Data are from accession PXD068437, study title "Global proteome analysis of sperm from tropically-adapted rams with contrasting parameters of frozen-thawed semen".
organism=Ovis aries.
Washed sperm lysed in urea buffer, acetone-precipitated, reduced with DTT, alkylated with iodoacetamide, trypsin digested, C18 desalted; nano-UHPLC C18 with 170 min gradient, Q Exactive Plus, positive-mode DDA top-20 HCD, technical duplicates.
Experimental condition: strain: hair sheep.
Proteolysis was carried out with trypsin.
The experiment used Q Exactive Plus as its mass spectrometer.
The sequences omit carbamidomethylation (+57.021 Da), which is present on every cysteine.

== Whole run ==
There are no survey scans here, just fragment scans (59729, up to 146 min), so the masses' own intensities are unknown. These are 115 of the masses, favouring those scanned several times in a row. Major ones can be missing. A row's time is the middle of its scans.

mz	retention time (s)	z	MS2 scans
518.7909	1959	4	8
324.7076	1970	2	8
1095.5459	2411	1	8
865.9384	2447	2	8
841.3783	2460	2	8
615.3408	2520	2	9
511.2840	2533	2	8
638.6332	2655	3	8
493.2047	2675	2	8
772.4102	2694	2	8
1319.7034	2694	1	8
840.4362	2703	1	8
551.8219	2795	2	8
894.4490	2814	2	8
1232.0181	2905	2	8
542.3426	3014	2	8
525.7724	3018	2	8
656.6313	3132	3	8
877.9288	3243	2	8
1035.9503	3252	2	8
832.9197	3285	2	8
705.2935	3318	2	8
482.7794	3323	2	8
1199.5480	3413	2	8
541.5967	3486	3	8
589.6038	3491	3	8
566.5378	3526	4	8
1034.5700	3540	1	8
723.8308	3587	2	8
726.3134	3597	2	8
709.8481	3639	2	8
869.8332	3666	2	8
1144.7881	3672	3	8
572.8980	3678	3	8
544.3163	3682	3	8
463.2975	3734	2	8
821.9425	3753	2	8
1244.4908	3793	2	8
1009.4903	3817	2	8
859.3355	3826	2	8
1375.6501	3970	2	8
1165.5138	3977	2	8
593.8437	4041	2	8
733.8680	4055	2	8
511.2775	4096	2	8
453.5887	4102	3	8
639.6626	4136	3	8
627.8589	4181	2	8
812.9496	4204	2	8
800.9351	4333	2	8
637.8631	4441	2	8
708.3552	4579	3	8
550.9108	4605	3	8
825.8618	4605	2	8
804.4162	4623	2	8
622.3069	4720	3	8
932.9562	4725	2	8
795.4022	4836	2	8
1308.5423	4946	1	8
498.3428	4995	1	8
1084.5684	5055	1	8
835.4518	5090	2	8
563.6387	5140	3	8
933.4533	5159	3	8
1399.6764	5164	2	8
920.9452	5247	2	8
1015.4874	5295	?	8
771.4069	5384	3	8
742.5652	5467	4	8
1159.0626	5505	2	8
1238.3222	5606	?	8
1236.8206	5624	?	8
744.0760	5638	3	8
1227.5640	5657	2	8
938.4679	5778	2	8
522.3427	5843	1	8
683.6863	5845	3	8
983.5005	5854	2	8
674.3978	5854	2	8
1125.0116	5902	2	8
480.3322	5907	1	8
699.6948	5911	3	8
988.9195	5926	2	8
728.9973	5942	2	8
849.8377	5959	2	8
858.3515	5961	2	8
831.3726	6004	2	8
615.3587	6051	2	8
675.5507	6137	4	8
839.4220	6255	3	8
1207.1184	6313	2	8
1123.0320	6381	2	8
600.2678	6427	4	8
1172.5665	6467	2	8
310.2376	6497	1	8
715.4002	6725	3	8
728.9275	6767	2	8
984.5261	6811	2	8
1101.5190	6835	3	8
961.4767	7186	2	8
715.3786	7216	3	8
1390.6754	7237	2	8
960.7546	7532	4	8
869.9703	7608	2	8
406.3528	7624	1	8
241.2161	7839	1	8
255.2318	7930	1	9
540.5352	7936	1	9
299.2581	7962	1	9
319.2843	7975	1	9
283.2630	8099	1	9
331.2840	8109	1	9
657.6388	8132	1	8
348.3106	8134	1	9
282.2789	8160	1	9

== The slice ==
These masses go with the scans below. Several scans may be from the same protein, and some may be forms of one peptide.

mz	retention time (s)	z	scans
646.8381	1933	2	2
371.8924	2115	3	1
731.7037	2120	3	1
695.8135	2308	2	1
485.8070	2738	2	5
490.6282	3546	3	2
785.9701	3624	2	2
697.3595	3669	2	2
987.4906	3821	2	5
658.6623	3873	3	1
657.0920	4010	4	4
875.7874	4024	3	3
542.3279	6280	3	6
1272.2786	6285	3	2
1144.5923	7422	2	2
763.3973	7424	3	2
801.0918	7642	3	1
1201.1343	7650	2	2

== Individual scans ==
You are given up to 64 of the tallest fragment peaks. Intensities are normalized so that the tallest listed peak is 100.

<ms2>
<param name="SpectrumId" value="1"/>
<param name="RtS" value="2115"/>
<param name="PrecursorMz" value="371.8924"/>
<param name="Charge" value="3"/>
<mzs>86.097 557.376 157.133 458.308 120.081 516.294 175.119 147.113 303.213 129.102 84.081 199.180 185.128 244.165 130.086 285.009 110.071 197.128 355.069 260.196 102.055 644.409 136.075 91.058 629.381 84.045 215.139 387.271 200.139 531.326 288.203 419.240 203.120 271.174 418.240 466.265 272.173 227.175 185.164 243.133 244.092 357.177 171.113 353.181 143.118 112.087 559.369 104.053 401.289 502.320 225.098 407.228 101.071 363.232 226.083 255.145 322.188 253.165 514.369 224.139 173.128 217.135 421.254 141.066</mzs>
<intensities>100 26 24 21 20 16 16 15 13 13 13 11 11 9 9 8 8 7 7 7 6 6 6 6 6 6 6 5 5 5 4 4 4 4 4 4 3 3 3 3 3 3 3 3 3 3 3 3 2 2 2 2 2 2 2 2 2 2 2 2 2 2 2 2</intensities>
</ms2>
Candidates: {"LENLLLDKR": "99%"}
Protein: Testis specific serine kinase 4 (TSSK4, A0AC11BAS1)
Annotation:
Imm-E-H2O: 84.045
Imm-K-NH3: 84.081
Imm-L/I: 86.097
Imm-E: 102.055
Imm-R-NH3: 112.087
y1: 175.119
a2: 215.139
b2: 243.133
y2: 303.213
b3: 357.177
y3: 418.240
y4: 531.326
y5: 644.409

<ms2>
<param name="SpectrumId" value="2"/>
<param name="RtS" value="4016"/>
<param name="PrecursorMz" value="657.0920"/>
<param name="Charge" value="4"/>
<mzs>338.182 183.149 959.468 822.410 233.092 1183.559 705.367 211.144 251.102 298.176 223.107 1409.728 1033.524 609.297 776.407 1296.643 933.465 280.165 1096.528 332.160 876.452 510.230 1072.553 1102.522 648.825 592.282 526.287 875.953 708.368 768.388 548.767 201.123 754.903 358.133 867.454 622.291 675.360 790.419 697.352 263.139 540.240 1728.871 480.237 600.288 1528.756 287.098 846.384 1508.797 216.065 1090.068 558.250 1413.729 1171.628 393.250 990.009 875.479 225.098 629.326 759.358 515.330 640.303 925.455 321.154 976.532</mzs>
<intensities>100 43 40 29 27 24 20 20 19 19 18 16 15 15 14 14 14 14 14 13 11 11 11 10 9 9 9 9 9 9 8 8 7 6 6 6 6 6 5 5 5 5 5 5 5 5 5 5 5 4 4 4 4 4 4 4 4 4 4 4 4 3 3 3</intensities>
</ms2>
Candidates: {"YSVPLSIDGNAVLLSHHNVVGDYR": "99%"}
Protein: F-actin-capping protein subunit alpha (JEQ12_014893, A0A6P3EB64)
Annotation:
int(PL-CO): 183.149
int(LS): 201.123
int(PL): 211.144
a2: 223.107
int(SH): 225.098
b2-H2O: 233.092
b2: 251.102
int(PLS-H2O): 280.165
int(DGN): 287.098
int(PLS): 298.176
y2-NH3: 321.154
b3-H2O: 332.160
y2: 338.182
int(DGNA): 358.133
y8^2+: 480.237
y4: 510.230
int(PLSID): 526.287
y9^2+: 548.767
y10^2+: 592.282
y5: 609.297
b6-H2O: 629.326
y11^2+: 648.825
y12^2+: 705.367
y6: 708.368
y13^2+: 754.903
y14^2+: 790.419
y7: 822.410
y16^2+: 875.953
y16^2+ 13C: 876.452
y17^2+: 933.465
y8: 959.468
y18^2+: 990.009
y19^2+: 1033.524
y20^2+: 1090.068
y9: 1096.528
y10: 1183.559
y11: 1296.643
y12: 1409.728
y13: 1508.797

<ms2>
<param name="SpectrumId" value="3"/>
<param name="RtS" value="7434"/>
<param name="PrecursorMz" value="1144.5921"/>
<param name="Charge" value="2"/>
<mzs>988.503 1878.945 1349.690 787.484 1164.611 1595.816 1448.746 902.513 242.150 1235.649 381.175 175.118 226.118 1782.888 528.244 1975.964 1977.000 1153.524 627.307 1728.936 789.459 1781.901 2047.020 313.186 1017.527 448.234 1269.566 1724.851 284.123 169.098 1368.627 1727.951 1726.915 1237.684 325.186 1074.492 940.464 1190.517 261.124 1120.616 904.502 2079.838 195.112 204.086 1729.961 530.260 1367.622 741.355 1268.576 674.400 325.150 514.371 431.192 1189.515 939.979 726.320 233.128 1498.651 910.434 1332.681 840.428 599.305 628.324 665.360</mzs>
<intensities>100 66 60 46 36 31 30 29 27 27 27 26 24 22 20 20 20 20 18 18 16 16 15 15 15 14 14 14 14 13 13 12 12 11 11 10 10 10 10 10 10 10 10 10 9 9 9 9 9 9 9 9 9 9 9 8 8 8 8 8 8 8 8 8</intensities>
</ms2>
Candidates: {"IQAPPGEFVNAFDDLCLLIR": "99%"}
Protein: F-actin-capping protein subunit alpha (JEQ12_014893, A0A6P3EB64)
Annotation:
int(AP): 169.098
y1: 175.118
int(PP): 195.112
b2: 242.150
int(PGE): 284.123
b3: 313.186
int(PPGE): 381.175
int(PGEF): 431.192
y4: 514.371
int(PPGEF): 528.244
int(PGEFV): 530.260
y5: 674.400
y6: 787.484
b8: 840.428
y7: 902.513
y16^2+: 939.979
y17^2+: 988.503
y8: 1017.527
y9: 1164.611
y10: 1235.649
y11-NH3: 1332.681
y11: 1349.690
y12: 1448.746
y13: 1595.816
y14: 1724.851
y15: 1781.901
y16: 1878.945
y17: 1975.964
y18: 2047.020

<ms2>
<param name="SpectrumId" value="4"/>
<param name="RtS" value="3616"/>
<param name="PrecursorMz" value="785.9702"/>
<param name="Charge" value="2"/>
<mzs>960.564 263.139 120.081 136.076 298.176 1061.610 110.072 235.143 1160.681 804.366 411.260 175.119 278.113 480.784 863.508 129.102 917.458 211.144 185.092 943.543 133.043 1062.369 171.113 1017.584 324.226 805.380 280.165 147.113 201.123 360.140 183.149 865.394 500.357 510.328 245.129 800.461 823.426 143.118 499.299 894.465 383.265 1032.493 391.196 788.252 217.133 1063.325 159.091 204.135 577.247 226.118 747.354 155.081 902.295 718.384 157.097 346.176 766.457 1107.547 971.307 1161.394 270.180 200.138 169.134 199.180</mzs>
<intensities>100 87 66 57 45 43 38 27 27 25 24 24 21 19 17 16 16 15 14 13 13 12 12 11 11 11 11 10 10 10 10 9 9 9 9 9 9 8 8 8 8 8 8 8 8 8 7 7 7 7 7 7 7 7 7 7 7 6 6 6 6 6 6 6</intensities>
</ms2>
Candidates: {"SPLLVTPPGPLPQVR": "99%"}
Protein: SPATA31 domain-containing protein (JEQ12_009077, A0A836D526)
Annotation:
a2: 157.097
y1: 175.119
b2: 185.092
a3: 270.180
b3-H2O: 280.165
b3: 298.176
int(PLL): 324.226
a4: 383.265
b4: 411.260
y9^2+: 480.784
y4: 499.299
b5: 510.328
y7: 766.457
y8: 863.508
y9-NH3: 943.543
y9: 960.564
y10: 1061.610
y11: 1160.681

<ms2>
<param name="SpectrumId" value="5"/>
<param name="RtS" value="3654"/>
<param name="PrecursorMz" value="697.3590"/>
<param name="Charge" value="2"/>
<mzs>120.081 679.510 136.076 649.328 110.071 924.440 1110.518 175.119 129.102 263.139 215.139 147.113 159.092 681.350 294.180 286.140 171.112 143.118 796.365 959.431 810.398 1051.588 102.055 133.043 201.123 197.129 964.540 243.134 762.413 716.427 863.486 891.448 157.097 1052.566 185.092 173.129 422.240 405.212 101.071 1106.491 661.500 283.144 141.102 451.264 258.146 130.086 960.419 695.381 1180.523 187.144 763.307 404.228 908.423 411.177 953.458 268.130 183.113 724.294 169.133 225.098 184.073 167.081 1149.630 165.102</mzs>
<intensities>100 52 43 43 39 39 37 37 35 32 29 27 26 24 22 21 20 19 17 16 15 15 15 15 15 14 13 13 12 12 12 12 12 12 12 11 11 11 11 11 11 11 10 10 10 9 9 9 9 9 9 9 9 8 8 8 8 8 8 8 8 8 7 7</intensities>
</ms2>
Candidates: {"GIIWNETEYLR": "99%"}
Protein: F-actin-capping protein subunit alpha (JEQ12_014893, A0A6P3EB64)
Annotation:
Imm-E: 102.055
Imm-Y: 136.076
a2: 143.118
Imm-W: 159.092
b2: 171.112
y1: 175.119
y3: 451.264
y5: 681.350
y6: 810.398
y7: 924.440
y8: 1110.518

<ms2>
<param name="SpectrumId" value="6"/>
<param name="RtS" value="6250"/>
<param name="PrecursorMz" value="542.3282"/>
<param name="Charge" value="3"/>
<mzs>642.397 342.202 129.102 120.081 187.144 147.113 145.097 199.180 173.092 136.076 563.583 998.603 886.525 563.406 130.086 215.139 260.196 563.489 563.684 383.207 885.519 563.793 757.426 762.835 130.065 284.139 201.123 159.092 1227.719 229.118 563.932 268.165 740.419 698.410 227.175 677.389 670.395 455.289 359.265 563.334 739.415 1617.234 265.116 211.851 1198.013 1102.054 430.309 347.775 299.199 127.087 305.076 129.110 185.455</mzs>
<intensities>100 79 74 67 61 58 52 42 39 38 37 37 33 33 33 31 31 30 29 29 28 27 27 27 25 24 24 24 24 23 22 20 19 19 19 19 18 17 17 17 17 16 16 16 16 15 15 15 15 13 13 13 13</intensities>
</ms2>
Candidates: {"ATILDIIKDPWVLK": "99%"}
Protein: Testis specific serine kinase 4 (TSSK4, A0AC11BAS1)
Annotation:
y1-H2O: 129.102
y1-NH3: 130.086
a2: 145.097
y1: 147.113
Imm-W: 159.092
b2: 173.092
y2: 260.196
b3-H2O: 268.165
int(ILD): 342.202
y3: 359.265
int(PWV): 383.207
int(ILDI): 455.289
y5: 642.397
y6-H2O: 739.415
y6: 757.426
y7: 885.519
y8: 998.603

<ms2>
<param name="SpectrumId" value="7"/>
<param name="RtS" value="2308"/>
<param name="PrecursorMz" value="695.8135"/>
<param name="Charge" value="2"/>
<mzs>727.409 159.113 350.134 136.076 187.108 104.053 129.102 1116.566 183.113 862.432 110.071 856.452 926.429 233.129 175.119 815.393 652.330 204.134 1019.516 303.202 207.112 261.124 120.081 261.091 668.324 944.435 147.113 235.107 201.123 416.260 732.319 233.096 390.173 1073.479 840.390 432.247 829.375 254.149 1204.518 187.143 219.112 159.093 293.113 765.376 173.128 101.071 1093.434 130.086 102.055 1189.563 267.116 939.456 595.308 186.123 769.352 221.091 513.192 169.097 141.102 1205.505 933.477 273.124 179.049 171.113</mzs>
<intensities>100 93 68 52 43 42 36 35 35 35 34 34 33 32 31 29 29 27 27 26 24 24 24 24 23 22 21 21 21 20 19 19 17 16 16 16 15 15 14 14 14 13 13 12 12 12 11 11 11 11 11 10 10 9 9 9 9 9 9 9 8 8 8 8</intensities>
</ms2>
Candidates: {"SVMEEYGYEVGK": "99%"}
Protein: Testis specific serine kinase 4 (TSSK4, A0AC11BAS1)
Annotation:
Imm-E: 102.055
Imm-M: 104.053
y1-H2O: 129.102
y1-NH3: 130.086
Imm-Y: 136.076
y1: 147.113
a2: 159.113
b2-H2O: 169.097
y2-H2O: 186.123
b2: 187.108
y2: 204.134
y3: 303.202
int(EYG): 350.134
y4: 432.247
y5: 595.308
y6: 652.330
y7: 815.393
y8-H2O: 926.429
y8: 944.435
y9: 1073.479
y10: 1204.518
Likely co-fragmented peptide: VTAPYEPVDQLR [z=2] - y1 175.119, b2 201.123, y3 416.260, y6 727.409, y7 856.452, y8 1019.516, y9 1116.566

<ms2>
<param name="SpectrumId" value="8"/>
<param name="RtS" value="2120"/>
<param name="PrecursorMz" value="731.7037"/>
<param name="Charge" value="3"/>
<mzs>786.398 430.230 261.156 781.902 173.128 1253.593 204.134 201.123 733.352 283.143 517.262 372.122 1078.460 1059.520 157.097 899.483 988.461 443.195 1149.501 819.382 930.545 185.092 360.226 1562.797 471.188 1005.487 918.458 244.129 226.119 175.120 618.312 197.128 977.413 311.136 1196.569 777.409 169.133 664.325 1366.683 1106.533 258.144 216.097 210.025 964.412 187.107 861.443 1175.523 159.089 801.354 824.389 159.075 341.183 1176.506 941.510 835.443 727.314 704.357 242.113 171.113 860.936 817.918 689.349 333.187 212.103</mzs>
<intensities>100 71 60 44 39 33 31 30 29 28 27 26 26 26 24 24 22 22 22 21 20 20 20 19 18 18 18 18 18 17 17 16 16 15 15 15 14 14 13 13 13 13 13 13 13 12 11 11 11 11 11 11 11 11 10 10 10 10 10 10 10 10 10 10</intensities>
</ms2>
Candidates: {"VGTTNSAPVLGHCLPATSPEGK": "99%"}
Protein: SPATA31 domain-containing protein (JEQ12_009077, A0A836D526)
Annotation:
b2: 157.097
y2-NH3: 187.107
y2: 204.134
b3: 258.144
b4-H2O: 341.183
y4: 430.230
y5: 517.262
y6: 618.312
int(PVLGHC): 664.325
y7: 689.349
b14^2+: 704.357
y15^2+: 781.902
y8: 786.398
y17^2+: 860.936
y17^2+ 13C: 861.443
y9: 899.483
y10: 1059.520
y11: 1196.569
y12: 1253.593
y13: 1366.683
y15: 1562.797

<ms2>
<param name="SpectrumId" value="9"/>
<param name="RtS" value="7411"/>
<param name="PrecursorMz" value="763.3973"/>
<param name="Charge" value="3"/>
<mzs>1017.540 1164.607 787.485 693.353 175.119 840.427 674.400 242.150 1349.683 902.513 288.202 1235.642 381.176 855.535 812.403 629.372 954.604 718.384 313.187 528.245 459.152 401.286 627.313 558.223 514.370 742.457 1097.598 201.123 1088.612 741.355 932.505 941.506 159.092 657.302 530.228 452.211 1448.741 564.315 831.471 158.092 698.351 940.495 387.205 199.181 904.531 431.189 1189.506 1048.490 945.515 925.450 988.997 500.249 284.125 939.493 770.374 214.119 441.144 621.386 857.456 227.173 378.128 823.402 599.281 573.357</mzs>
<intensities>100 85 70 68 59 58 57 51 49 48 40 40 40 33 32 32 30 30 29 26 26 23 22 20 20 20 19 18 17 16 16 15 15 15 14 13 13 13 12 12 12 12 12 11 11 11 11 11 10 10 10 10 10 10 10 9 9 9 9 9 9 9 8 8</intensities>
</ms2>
The same neutral mass as scan 3, in a different charge state and at about the same time. Recurring here: that scan's y5, y6, y7, y8, y9, y10, y11 and y12.
Candidates: {"IQAPPGEFVNAFDDLCLLIR": "99%"}
Protein: F-actin-capping protein subunit alpha (JEQ12_014893, A0A6P3EB64)
Annotation:
y1-NH3: 158.092
y1: 175.119
int(LL-CO): 199.181
int(VN): 214.119
int(LL): 227.173
b2: 242.150
int(PGE): 284.125
y2: 288.202
b3: 313.187
int(FDD): 378.128
int(PPGE): 381.176
int(LCL): 387.205
y3: 401.286
int(PGEF): 431.189
y4: 514.370
int(PPGEF): 528.245
b6: 564.315
int(PPGEFV): 627.313
y5: 674.400
b7: 693.353
y6: 787.485
b8-NH3: 823.402
b8: 840.427
y7: 902.513
b9: 939.493
y8: 1017.540
y9: 1164.607
y10: 1235.642
y11: 1349.683
y12: 1448.741

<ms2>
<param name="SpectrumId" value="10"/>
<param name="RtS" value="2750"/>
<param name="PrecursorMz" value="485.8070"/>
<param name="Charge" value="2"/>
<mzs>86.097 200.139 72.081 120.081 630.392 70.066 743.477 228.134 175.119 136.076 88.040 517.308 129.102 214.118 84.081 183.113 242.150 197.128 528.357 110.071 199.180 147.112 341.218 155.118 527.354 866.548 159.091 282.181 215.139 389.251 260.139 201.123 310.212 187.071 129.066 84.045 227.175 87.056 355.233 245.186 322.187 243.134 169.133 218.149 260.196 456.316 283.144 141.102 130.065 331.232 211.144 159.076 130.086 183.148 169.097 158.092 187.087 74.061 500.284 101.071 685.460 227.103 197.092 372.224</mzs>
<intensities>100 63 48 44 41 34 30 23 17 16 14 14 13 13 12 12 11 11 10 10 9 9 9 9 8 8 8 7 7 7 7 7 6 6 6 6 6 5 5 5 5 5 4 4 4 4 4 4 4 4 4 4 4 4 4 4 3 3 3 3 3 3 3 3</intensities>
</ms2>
Candidates: {"NLILQTLR": "99%"}
Protein: Testis specific serine kinase 4 (TSSK4, A0AC11BAS1)
Annotation:
Imm-T: 74.061
Imm-Q-NH3: 84.045
Imm-L/I: 86.097
a1: 87.056
Imm-Q: 101.071
y1-NH3: 158.092
y1: 175.119
int(TL-H2O): 197.128
int(LI-CO): 199.180
a2: 200.139
int(TL): 215.139
int(LI): 227.175
b2: 228.134
int(LQ): 242.150
b3: 341.218
int(ILQ): 355.233
y3-NH3: 372.224
y3: 389.251
y4-NH3: 500.284
y4: 517.308
y5: 630.392
y6: 743.477

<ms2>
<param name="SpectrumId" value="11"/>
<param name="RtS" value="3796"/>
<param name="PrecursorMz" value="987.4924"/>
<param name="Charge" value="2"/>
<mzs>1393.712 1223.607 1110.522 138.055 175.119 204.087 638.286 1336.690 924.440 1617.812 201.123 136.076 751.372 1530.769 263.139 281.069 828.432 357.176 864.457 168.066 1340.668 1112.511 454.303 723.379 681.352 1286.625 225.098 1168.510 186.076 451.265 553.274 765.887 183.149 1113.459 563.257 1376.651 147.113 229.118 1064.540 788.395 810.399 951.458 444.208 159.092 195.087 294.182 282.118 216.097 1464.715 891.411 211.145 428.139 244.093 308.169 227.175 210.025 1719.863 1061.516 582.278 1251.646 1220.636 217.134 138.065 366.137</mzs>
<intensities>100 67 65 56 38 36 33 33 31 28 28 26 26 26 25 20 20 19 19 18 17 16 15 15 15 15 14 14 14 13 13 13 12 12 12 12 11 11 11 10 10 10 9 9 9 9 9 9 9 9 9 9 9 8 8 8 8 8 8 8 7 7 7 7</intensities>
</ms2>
Compared with scan 5, this peptide measures about 580.27 Da heavier. Shared peaks include scan 5's y1, y3, y5, y6, y7 and y8. Shifted by that mass: scan 5's b2 to 751.372 (b7 here).
Candidates: {"DIQSHGIIWNETEYLR": "99%"}
Protein: F-actin-capping protein subunit alpha (JEQ12_014893, A0A6P3EB64)
Annotation:
Imm-Y: 136.076
Imm-W: 159.092
y1: 175.119
int(HG): 195.087
a2: 201.123
int(QS): 216.097
int(SH): 225.098
int(II): 227.175
b2: 229.118
int(NE): 244.093
int(SHG): 282.118
int(HGI): 308.169
b3: 357.176
b4: 444.208
y3: 451.265
b5-H2O: 563.257
b6: 638.286
y5: 681.352
a7: 723.379
b7: 751.372
y12^2+: 765.887
y6: 810.399
b8: 864.457
y7: 924.440
y8: 1110.522
y9: 1223.607
y10: 1336.690
b12-H2O: 1376.651
y11: 1393.712
y12: 1530.769
y13: 1617.812

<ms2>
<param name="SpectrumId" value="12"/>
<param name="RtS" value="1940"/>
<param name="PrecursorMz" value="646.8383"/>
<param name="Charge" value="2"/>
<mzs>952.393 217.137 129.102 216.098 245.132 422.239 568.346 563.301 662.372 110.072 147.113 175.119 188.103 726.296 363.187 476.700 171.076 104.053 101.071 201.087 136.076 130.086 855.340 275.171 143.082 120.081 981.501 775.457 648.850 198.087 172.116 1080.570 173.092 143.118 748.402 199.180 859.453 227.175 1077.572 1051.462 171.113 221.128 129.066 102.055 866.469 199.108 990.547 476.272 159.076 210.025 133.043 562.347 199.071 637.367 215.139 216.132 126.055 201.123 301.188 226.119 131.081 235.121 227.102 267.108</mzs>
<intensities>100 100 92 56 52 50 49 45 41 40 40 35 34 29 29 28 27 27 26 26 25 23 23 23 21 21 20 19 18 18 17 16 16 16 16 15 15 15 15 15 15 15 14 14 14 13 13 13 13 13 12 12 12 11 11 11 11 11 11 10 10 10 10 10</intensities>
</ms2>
Candidates: {"NTSSQIVSLSEK": "99%"}
Protein: SPATA31 domain-containing protein (JEQ12_009077, A0A836D526)
Annotation:
Imm-Q: 101.071
Imm-E: 102.055
y1-H2O: 129.102
y1-NH3: 130.086
y1: 147.113
a2: 188.103
b2-H2O: 198.087
b2-NH3: 199.071
b2: 216.098
y3: 363.187
y4: 476.272
y5: 563.301
y6: 662.372
y7: 775.457
y9: 990.547
y10: 1077.572

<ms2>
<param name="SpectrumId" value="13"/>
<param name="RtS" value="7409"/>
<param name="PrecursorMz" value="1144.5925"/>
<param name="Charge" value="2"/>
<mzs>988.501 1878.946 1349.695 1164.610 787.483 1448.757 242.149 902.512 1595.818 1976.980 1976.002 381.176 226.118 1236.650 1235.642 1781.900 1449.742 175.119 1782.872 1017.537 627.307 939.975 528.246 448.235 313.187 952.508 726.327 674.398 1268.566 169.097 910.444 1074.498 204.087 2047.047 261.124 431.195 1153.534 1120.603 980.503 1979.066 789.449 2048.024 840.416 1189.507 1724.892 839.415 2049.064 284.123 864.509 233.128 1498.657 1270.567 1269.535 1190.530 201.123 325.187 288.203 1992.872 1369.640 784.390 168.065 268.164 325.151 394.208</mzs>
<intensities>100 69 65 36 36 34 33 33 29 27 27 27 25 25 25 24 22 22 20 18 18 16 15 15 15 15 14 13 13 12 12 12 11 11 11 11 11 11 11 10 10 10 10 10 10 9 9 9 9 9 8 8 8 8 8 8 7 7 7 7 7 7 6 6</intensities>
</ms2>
The same neutral mass as scan 9, at another charge and at about the same time. Shared peaks include that scan's y5, y6, y7, y8, y9, y10, y11 and y12.
Candidates: {"IQAPPGEFVNAFDDLCLLIR": "99%"}
Protein: F-actin-capping protein subunit alpha (JEQ12_014893, A0A6P3EB64)
Annotation:
int(AP): 169.097
y1: 175.119
b2: 242.149
int(PGE): 284.123
y2: 288.203
b3: 313.187
int(PPGE): 381.176
int(QAPP): 394.208
int(PGEF): 431.195
int(PPGEF): 528.246
y5: 674.398
y6: 787.483
b8: 840.416
y7: 902.512
y16^2+: 939.975
y17^2+: 988.501
y8: 1017.537
y9: 1164.610
y10: 1235.642
y10 13C: 1236.650
y11: 1349.695
b13-NH3: 1369.640
y12: 1448.757
y13: 1595.818
y14: 1724.892
y15: 1781.900
y16: 1878.946
y17: 1976.002
y18: 2047.047

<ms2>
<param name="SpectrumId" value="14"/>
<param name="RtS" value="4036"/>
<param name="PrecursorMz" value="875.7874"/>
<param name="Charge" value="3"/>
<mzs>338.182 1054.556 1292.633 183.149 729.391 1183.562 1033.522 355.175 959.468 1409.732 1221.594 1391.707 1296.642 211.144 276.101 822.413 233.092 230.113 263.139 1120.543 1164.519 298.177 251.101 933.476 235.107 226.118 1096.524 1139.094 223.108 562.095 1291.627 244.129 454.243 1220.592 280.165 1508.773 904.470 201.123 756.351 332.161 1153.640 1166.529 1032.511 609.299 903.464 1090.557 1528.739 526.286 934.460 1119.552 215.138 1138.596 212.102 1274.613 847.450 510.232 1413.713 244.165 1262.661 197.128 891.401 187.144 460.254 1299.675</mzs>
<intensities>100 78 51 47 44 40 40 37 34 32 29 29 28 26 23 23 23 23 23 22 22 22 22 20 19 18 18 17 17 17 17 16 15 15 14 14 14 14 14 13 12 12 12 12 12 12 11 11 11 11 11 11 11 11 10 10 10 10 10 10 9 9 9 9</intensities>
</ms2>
Same neutral mass as scan 2, at another charge and at about the same time. The peaks in common include that scan's y8, y9, y10, y11, y12, y13, y17^2+ and y19^2+.
Candidates: {"YSVPLSIDGNAVLLSHHNVVGDYR": "99%"}
Protein: F-actin-capping protein subunit alpha (JEQ12_014893, A0A6P3EB64)
Annotation:
a2: 223.108
b2-H2O: 233.092
b2: 251.101
int(PLS-H2O): 280.165
int(PLS): 298.177
b3-H2O: 332.161
y2: 338.182
y4: 510.232
int(PLSID): 526.286
y5: 609.299
y7: 822.413
y15^2+: 847.450
y17^2+: 933.476
y8: 959.468
y19^2+: 1033.522
y9: 1096.524
y21^2+: 1138.596
y21^2+ 13C: 1139.094
y10-NH3: 1166.529
y10: 1183.562
y11: 1296.642
y12-H2O: 1391.707
y12: 1409.732
y13: 1508.773

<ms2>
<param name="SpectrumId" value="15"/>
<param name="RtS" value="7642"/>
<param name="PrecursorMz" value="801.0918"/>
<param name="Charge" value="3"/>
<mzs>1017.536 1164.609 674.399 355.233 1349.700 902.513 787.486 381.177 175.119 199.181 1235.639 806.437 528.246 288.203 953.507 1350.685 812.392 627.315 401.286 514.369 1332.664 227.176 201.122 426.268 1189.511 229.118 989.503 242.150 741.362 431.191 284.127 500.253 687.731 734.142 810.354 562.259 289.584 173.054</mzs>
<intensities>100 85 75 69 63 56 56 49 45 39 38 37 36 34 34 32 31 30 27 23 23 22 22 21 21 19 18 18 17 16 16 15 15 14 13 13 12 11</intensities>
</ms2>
Relative to scan 13, this peptide measures about 113.08 Da heavier. Shared peaks include scan 13's y2, y5, y6, y7, y8, y9, y10 and y11. Moved by the same mass: scan 13's b2 to 355.233 (b3 here), b3 to 426.268 (b4 here), b8 to 953.507 (b9 here).
Candidates: {"LIQAPPGEFVNAFDDLCLLIR": "99%"}
Protein: F-actin-capping protein subunit alpha (JEQ12_014893, A0A6P3EB64)
Annotation:
y1: 175.119
a2: 199.181
int(DL-CO): 201.122
b2: 227.176
int(DL): 229.118
int(IQ): 242.150
y2: 288.203
b3: 355.233
int(PPGE): 381.177
y3: 401.286
b4: 426.268
int(PGEF): 431.191
y4: 514.369
int(PPGEF): 528.246
int(PPGEFV): 627.315
y5: 674.399
y6: 787.486
b8: 806.437
y7: 902.513
b9: 953.507
y8: 1017.536
y9: 1164.609
y10: 1235.639
y11-NH3: 1332.664
y11: 1349.700

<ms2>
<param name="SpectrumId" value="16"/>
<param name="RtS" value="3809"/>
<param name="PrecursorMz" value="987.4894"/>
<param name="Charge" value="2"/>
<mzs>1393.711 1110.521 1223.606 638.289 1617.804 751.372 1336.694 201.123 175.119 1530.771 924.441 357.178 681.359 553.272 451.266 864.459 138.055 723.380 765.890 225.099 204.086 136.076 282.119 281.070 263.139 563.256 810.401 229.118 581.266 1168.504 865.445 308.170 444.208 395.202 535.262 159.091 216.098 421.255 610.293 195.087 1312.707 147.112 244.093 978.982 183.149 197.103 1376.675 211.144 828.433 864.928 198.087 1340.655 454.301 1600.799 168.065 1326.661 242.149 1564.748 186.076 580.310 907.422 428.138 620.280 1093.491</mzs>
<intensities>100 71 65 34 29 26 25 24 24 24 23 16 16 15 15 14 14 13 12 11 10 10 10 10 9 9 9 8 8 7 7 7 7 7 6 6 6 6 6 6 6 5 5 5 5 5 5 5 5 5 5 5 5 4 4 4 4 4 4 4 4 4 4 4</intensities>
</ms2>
The same precursor as scan 11 and at about the same time. Shared peaks include scan 11's y7, y8, y9, y10, y11, y12, y12^2+ and y13.
Candidates: {"DIQSHGIIWNETEYLR": "99%"}
Protein: F-actin-capping protein subunit alpha (JEQ12_014893, A0A6P3EB64)
Annotation:
Imm-Y: 136.076
Imm-W: 159.091
y1: 175.119
int(HG): 195.087
int(SH-CO): 197.103
int(QS-H2O): 198.087
a2: 201.123
int(QS): 216.098
int(SH): 225.099
b2: 229.118
int(IQ): 242.149
int(NE): 244.093
int(SHG): 282.119
int(HGI): 308.170
b3: 357.178
int(SHGI): 395.202
int(HGII): 421.255
b4: 444.208
y3: 451.266
a5: 553.272
b5-H2O: 563.256
y4: 580.310
b5: 581.266
a6: 610.293
b6-H2O: 620.280
b6: 638.289
y5: 681.359
a7: 723.380
b7: 751.372
y12^2+: 765.890
y6: 810.401
b8: 864.459
y14-NH3^2+: 864.928
y7-NH3: 907.422
y7: 924.441
precursor-NH3^2+: 978.982
y8-NH3: 1093.491
y8: 1110.521
y9: 1223.606
y10: 1336.694
y11: 1393.711
y12: 1530.771
y13: 1617.804

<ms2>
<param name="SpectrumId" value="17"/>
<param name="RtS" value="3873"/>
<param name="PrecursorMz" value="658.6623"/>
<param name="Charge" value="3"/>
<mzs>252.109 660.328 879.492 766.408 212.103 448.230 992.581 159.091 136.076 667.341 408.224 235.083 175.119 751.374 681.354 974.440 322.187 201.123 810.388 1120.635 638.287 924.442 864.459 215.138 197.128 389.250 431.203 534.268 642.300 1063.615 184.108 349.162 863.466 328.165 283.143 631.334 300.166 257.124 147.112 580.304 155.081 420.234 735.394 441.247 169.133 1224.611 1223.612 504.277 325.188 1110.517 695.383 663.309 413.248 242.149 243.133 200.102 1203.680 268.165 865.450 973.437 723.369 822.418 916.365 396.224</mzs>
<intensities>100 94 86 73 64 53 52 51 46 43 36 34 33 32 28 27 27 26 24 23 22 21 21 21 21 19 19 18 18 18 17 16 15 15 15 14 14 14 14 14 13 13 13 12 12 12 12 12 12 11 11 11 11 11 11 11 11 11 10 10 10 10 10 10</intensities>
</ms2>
Same neutral mass as scan 16, in a different charge state. Recurring here: scan 16's b8, y1, y4, y5, y6, y7, y8 and y9.
Candidates: {"DIQSHGIIWNETEYLR": "99%"}
Protein: F-actin-capping protein subunit alpha (JEQ12_014893, A0A6P3EB64)
Annotation:
Imm-Y: 136.076
Imm-W: 159.091
y1: 175.119
a2: 201.123
y4: 580.304
b6: 638.287
y10-NH3^2+: 660.328
y5: 681.354
b7: 751.374
y6: 810.388
b8: 864.459
y7: 924.442
y8: 1110.517
y9: 1223.612
y9 13C: 1224.611

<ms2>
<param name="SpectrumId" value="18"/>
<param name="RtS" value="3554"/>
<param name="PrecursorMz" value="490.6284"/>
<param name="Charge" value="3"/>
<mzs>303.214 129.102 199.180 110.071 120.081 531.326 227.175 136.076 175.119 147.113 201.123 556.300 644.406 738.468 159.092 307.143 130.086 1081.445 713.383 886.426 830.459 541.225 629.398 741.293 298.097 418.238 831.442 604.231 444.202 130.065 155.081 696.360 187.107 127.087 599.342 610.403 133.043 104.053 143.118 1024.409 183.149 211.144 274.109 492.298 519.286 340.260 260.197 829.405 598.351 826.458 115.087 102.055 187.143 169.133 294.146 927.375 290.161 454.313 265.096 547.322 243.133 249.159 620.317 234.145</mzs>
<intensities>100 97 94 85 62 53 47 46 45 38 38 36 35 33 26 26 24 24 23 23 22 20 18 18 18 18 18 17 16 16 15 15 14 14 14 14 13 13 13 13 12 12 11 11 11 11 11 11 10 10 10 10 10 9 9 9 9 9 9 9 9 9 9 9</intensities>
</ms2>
Relative to scan 1, the neutral mass is about 356.21 Da heavier. The peaks in common include that scan's y1, y2, y3, y4 and y5. Shifted by that mass: scan 1's b2 to 599.342 (b5 here), b3 to 713.383 (b6 here).
Candidates: {"DLKLENLLLDKR": "99%"}
Protein: Testis specific serine kinase 4 (TSSK4, A0AC11BAS1)
Annotation:
Imm-E: 102.055
y1: 175.119
a2: 201.123
y2: 303.214
int(LLL): 340.260
y3: 418.238
y4: 531.326
b5: 599.342
y5: 644.406
b6-NH3: 696.360
b6: 713.383
b7: 826.458

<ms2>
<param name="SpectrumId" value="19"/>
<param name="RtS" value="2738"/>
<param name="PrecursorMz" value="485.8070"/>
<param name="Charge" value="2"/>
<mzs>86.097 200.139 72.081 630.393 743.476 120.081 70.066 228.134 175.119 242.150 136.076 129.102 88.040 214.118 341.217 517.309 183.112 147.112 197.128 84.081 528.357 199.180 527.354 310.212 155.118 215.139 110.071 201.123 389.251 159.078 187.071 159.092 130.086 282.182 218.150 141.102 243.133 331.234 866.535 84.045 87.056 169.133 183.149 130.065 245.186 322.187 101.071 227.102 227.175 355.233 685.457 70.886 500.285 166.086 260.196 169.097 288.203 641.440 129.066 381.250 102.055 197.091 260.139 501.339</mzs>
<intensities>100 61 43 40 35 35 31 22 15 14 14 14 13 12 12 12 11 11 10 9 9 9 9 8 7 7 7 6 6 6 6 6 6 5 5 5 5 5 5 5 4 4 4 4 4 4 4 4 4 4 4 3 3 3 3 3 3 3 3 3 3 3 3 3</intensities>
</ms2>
Same precursor as scan 10 and at about the same time. Recurring here: scan 10's b2, b3, y1, y3, y4, y5 and y6.
Candidates: {"NLILQTLR": "99%"}
Protein: Testis specific serine kinase 4 (TSSK4, A0AC11BAS1)
Annotation:
Imm-Q-NH3: 84.045
Imm-L/I: 86.097
a1: 87.056
Imm-Q: 101.071
y1: 175.119
int(TL-H2O): 197.128
int(LI-CO): 199.180
a2: 200.139
int(TL): 215.139
int(LI): 227.175
b2: 228.134
int(LQ): 242.150
y2: 288.203
b3: 341.217
int(ILQ): 355.233
y3: 389.251
y4-NH3: 500.285
y4: 517.309
y5: 630.393
y6: 743.476

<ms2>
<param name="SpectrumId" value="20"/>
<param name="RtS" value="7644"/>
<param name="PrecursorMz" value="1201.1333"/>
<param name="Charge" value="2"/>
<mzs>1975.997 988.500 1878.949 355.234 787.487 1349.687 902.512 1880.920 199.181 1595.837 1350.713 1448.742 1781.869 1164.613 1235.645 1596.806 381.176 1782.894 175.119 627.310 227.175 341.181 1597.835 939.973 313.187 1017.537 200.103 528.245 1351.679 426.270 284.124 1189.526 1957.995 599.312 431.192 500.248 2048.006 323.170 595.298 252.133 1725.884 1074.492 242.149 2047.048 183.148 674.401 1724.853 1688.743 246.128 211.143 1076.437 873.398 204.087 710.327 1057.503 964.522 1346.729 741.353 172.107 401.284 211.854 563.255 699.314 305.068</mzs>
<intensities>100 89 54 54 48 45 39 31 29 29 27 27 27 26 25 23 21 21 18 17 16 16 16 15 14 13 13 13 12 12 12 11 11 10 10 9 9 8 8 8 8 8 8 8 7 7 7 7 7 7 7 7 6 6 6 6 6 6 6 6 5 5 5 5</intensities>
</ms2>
Same neutral mass as scan 15, in a different charge state and at about the same time. The peaks in common include that scan's y3, y5, y6, y7, y8, y9, y10 and y11.
Candidates: {"LIQAPPGEFVNAFDDLCLLIR": "99%"}
Protein: F-actin-capping protein subunit alpha (JEQ12_014893, A0A6P3EB64)
Annotation:
int(QA-CO): 172.107
y1: 175.119
a2: 199.181
int(QA): 200.103
b2: 227.175
int(IQ): 242.149
int(PPG): 252.133
int(PGE): 284.124
int(IQA): 313.187
int(APPG): 323.170
b3: 355.234
int(PPGE): 381.176
y3: 401.284
b4: 426.270
int(PGEF): 431.192
int(PPGEF): 528.245
int(PPGEFV): 627.310
y5: 674.401
y6: 787.487
y7: 902.512
y16^2+: 939.973
y17^2+: 988.500
y8: 1017.537
y9: 1164.613
y10: 1235.645
y11: 1349.687
y12: 1448.742
y13: 1595.837
y14: 1724.853
y16: 1878.949
y17-H2O: 1957.995
y17: 1975.997

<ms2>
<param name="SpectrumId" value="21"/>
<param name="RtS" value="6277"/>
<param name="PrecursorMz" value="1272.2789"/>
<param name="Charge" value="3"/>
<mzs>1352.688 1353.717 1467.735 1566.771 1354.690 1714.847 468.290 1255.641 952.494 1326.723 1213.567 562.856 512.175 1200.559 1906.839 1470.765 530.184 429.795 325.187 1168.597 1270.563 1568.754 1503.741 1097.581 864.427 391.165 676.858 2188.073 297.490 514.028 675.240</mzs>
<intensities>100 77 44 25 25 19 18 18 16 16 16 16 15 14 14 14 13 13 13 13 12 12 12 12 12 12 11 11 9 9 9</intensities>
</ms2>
Candidates: {"SLPSSVGECYSLNTFQDLTFVDPSAQQMLEAHIK with an M+2 precursor": "60%"}
Protein: SPATA31 domain-containing protein (JEQ12_009077, A0A836D526), if the peptide is right
Annotation:
y4: 468.290
y12^2+: 676.858
y8-NH3: 952.494
y9: 1097.581
y10: 1168.597
y11: 1255.641
y12: 1352.688
y13: 1467.735
y14: 1566.771

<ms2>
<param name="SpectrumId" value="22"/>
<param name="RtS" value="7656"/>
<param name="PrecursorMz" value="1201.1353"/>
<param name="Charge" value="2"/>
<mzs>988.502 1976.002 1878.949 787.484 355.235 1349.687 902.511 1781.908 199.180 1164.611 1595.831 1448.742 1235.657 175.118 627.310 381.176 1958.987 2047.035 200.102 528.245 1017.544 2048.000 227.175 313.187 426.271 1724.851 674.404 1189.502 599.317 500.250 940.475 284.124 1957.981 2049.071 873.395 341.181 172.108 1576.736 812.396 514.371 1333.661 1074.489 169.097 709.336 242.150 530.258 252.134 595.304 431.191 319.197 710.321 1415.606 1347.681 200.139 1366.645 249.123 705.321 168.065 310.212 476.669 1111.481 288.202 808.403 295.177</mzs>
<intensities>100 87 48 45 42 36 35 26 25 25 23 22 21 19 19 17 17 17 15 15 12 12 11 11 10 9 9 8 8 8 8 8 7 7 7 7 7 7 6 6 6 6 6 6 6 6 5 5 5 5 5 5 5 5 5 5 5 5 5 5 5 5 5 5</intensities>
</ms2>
The same neutral mass as scan 15, in a different charge state and at about the same time. The peaks in common include that scan's y4, y5, y6, y7, y8, y9, y10 and y11.
Candidates: {"LIQAPPGEFVNAFDDLCLLIR": "99%"}
Protein: F-actin-capping protein subunit alpha (JEQ12_014893, A0A6P3EB64)
Annotation:
int(AP): 169.097
int(QA-CO): 172.108
y1: 175.118
a2: 199.180
int(QA): 200.102
b2: 227.175
int(IQ): 242.150
int(PPG): 252.134
int(PGE): 284.124
y2: 288.202
int(IQA): 313.187
b3: 355.235
int(PPGE): 381.176
b4: 426.271
int(PGEF): 431.191
y4: 514.371
int(PPGEF): 528.245
int(PGEFV): 530.258
int(PPGEFV): 627.310
y5: 674.404
y6: 787.484
y7: 902.511
y17^2+: 988.502
y8: 1017.544
y9: 1164.611
y10: 1235.657
y11: 1349.687
y12: 1448.742
y13: 1595.831
y14: 1724.851
y15: 1781.908
y16: 1878.949
y17-H2O: 1957.981
y17-NH3: 1958.987
y17: 1976.002
y18: 2047.035

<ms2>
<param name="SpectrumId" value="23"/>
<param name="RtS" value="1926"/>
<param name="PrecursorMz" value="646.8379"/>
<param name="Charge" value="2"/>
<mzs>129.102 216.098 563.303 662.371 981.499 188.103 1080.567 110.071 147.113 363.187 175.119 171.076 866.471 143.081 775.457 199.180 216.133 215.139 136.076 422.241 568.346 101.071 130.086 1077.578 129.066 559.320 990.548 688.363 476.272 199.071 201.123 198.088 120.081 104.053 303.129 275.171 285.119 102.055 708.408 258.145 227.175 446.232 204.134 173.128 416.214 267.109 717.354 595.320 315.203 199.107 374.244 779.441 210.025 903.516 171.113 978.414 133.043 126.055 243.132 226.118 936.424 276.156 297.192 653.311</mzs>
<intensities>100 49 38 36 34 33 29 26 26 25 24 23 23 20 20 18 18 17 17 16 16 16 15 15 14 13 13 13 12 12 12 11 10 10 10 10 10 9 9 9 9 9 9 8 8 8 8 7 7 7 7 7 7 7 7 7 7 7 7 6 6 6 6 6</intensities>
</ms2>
The same precursor as scan 12 and at about the same time. Shared peaks include that scan's y1, y3, y4, y5, y6, y7, y9 and y10.
Candidates: {"NTSSQIVSLSEK": "99%"}
Protein: SPATA31 domain-containing protein (JEQ12_009077, A0A836D526)
Annotation:
Imm-Q: 101.071
Imm-E: 102.055
y1-H2O: 129.102
y1-NH3: 130.086
y1: 147.113
a2: 188.103
b2-H2O: 198.088
b2-NH3: 199.071
b2: 216.098
y2-H2O: 258.145
y2: 276.156
b3-H2O: 285.119
b3: 303.129
y3: 363.187
int(SSQI): 416.214
y4: 476.272
y5: 563.303
y6: 662.371
y7: 775.457
y8: 903.516
y9: 990.548
y10: 1077.578

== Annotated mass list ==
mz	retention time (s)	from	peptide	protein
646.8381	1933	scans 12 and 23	NTSSQIVSLSEK	SPATA31 domain-containing protein (A0A836D526)
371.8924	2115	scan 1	LENLLLDKR	TSSK4
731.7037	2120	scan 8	VGTTNSAPVLGHCLPATSPEGK	SPATA31 domain-containing protein (A0A836D526)
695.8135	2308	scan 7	SVMEEYGYEVGK	TSSK4
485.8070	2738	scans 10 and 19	NLILQTLR	TSSK4
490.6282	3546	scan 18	DLKLENLLLDKR	TSSK4
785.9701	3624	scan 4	SPLLVTPPGPLPQVR	SPATA31 domain-containing protein (A0A836D526)
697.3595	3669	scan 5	GIIWNETEYLR	F-actin-capping protein subunit alpha (A0A6P3EB64)
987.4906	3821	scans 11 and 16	DIQSHGIIWNETEYLR	F-actin-capping protein subunit alpha (A0A6P3EB64)
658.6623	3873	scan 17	DIQSHGIIWNETEYLR	F-actin-capping protein subunit alpha (A0A6P3EB64)
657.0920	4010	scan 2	YSVPLSIDGNAVLLSHHNVVGDYR	F-actin-capping protein subunit alpha (A0A6P3EB64)
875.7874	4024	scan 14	YSVPLSIDGNAVLLSHHNVVGDYR	F-actin-capping protein subunit alpha (A0A6P3EB64)
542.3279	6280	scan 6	ATILDIIKDPWVLK	TSSK4
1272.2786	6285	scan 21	SLPSSVGECYSLNTFQDLTFVDPSAQQMLEAHIK with an M+2 precursor (uncertain)	SPATA31 domain-containing protein (A0A836D526), if the peptide is right
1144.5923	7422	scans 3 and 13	IQAPPGEFVNAFDDLCLLIR	F-actin-capping protein subunit alpha (A0A6P3EB64)
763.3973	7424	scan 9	IQAPPGEFVNAFDDLCLLIR	F-actin-capping protein subunit alpha (A0A6P3EB64)
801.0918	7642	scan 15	LIQAPPGEFVNAFDDLCLLIR	F-actin-capping protein subunit alpha (A0A6P3EB64)
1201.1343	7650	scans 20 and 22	LIQAPPGEFVNAFDDLCLLIR	F-actin-capping protein subunit alpha (A0A6P3EB64)

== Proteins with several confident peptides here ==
- Scans 1, 6, 7, 10, 18 and 19: 5 peptides of Testis specific serine kinase 4 (TSSK4, A0AC11BAS1). These scans cover residues 16-27, 152-163, 273-280 and 286-299 of its 332 residues.
- Scans 2, 3, 5, 9, 11, 13, 14, 15, 16, 17, 20 and 22: 5 peptides of F-actin-capping protein subunit alpha (JEQ12_014893, A0A6P3EB64). These scans cover residues 19-39, 59-82 and 103-118 of its 299 residues.
- Scans 4, 8, 12 and 23: 3 peptides of SPATA31 domain-containing protein (JEQ12_009077, A0A836D526). These scans cover residues 942-956, 1159-1170 and 1331-1352 of its 1913 residues. Scan 21 may belong here too.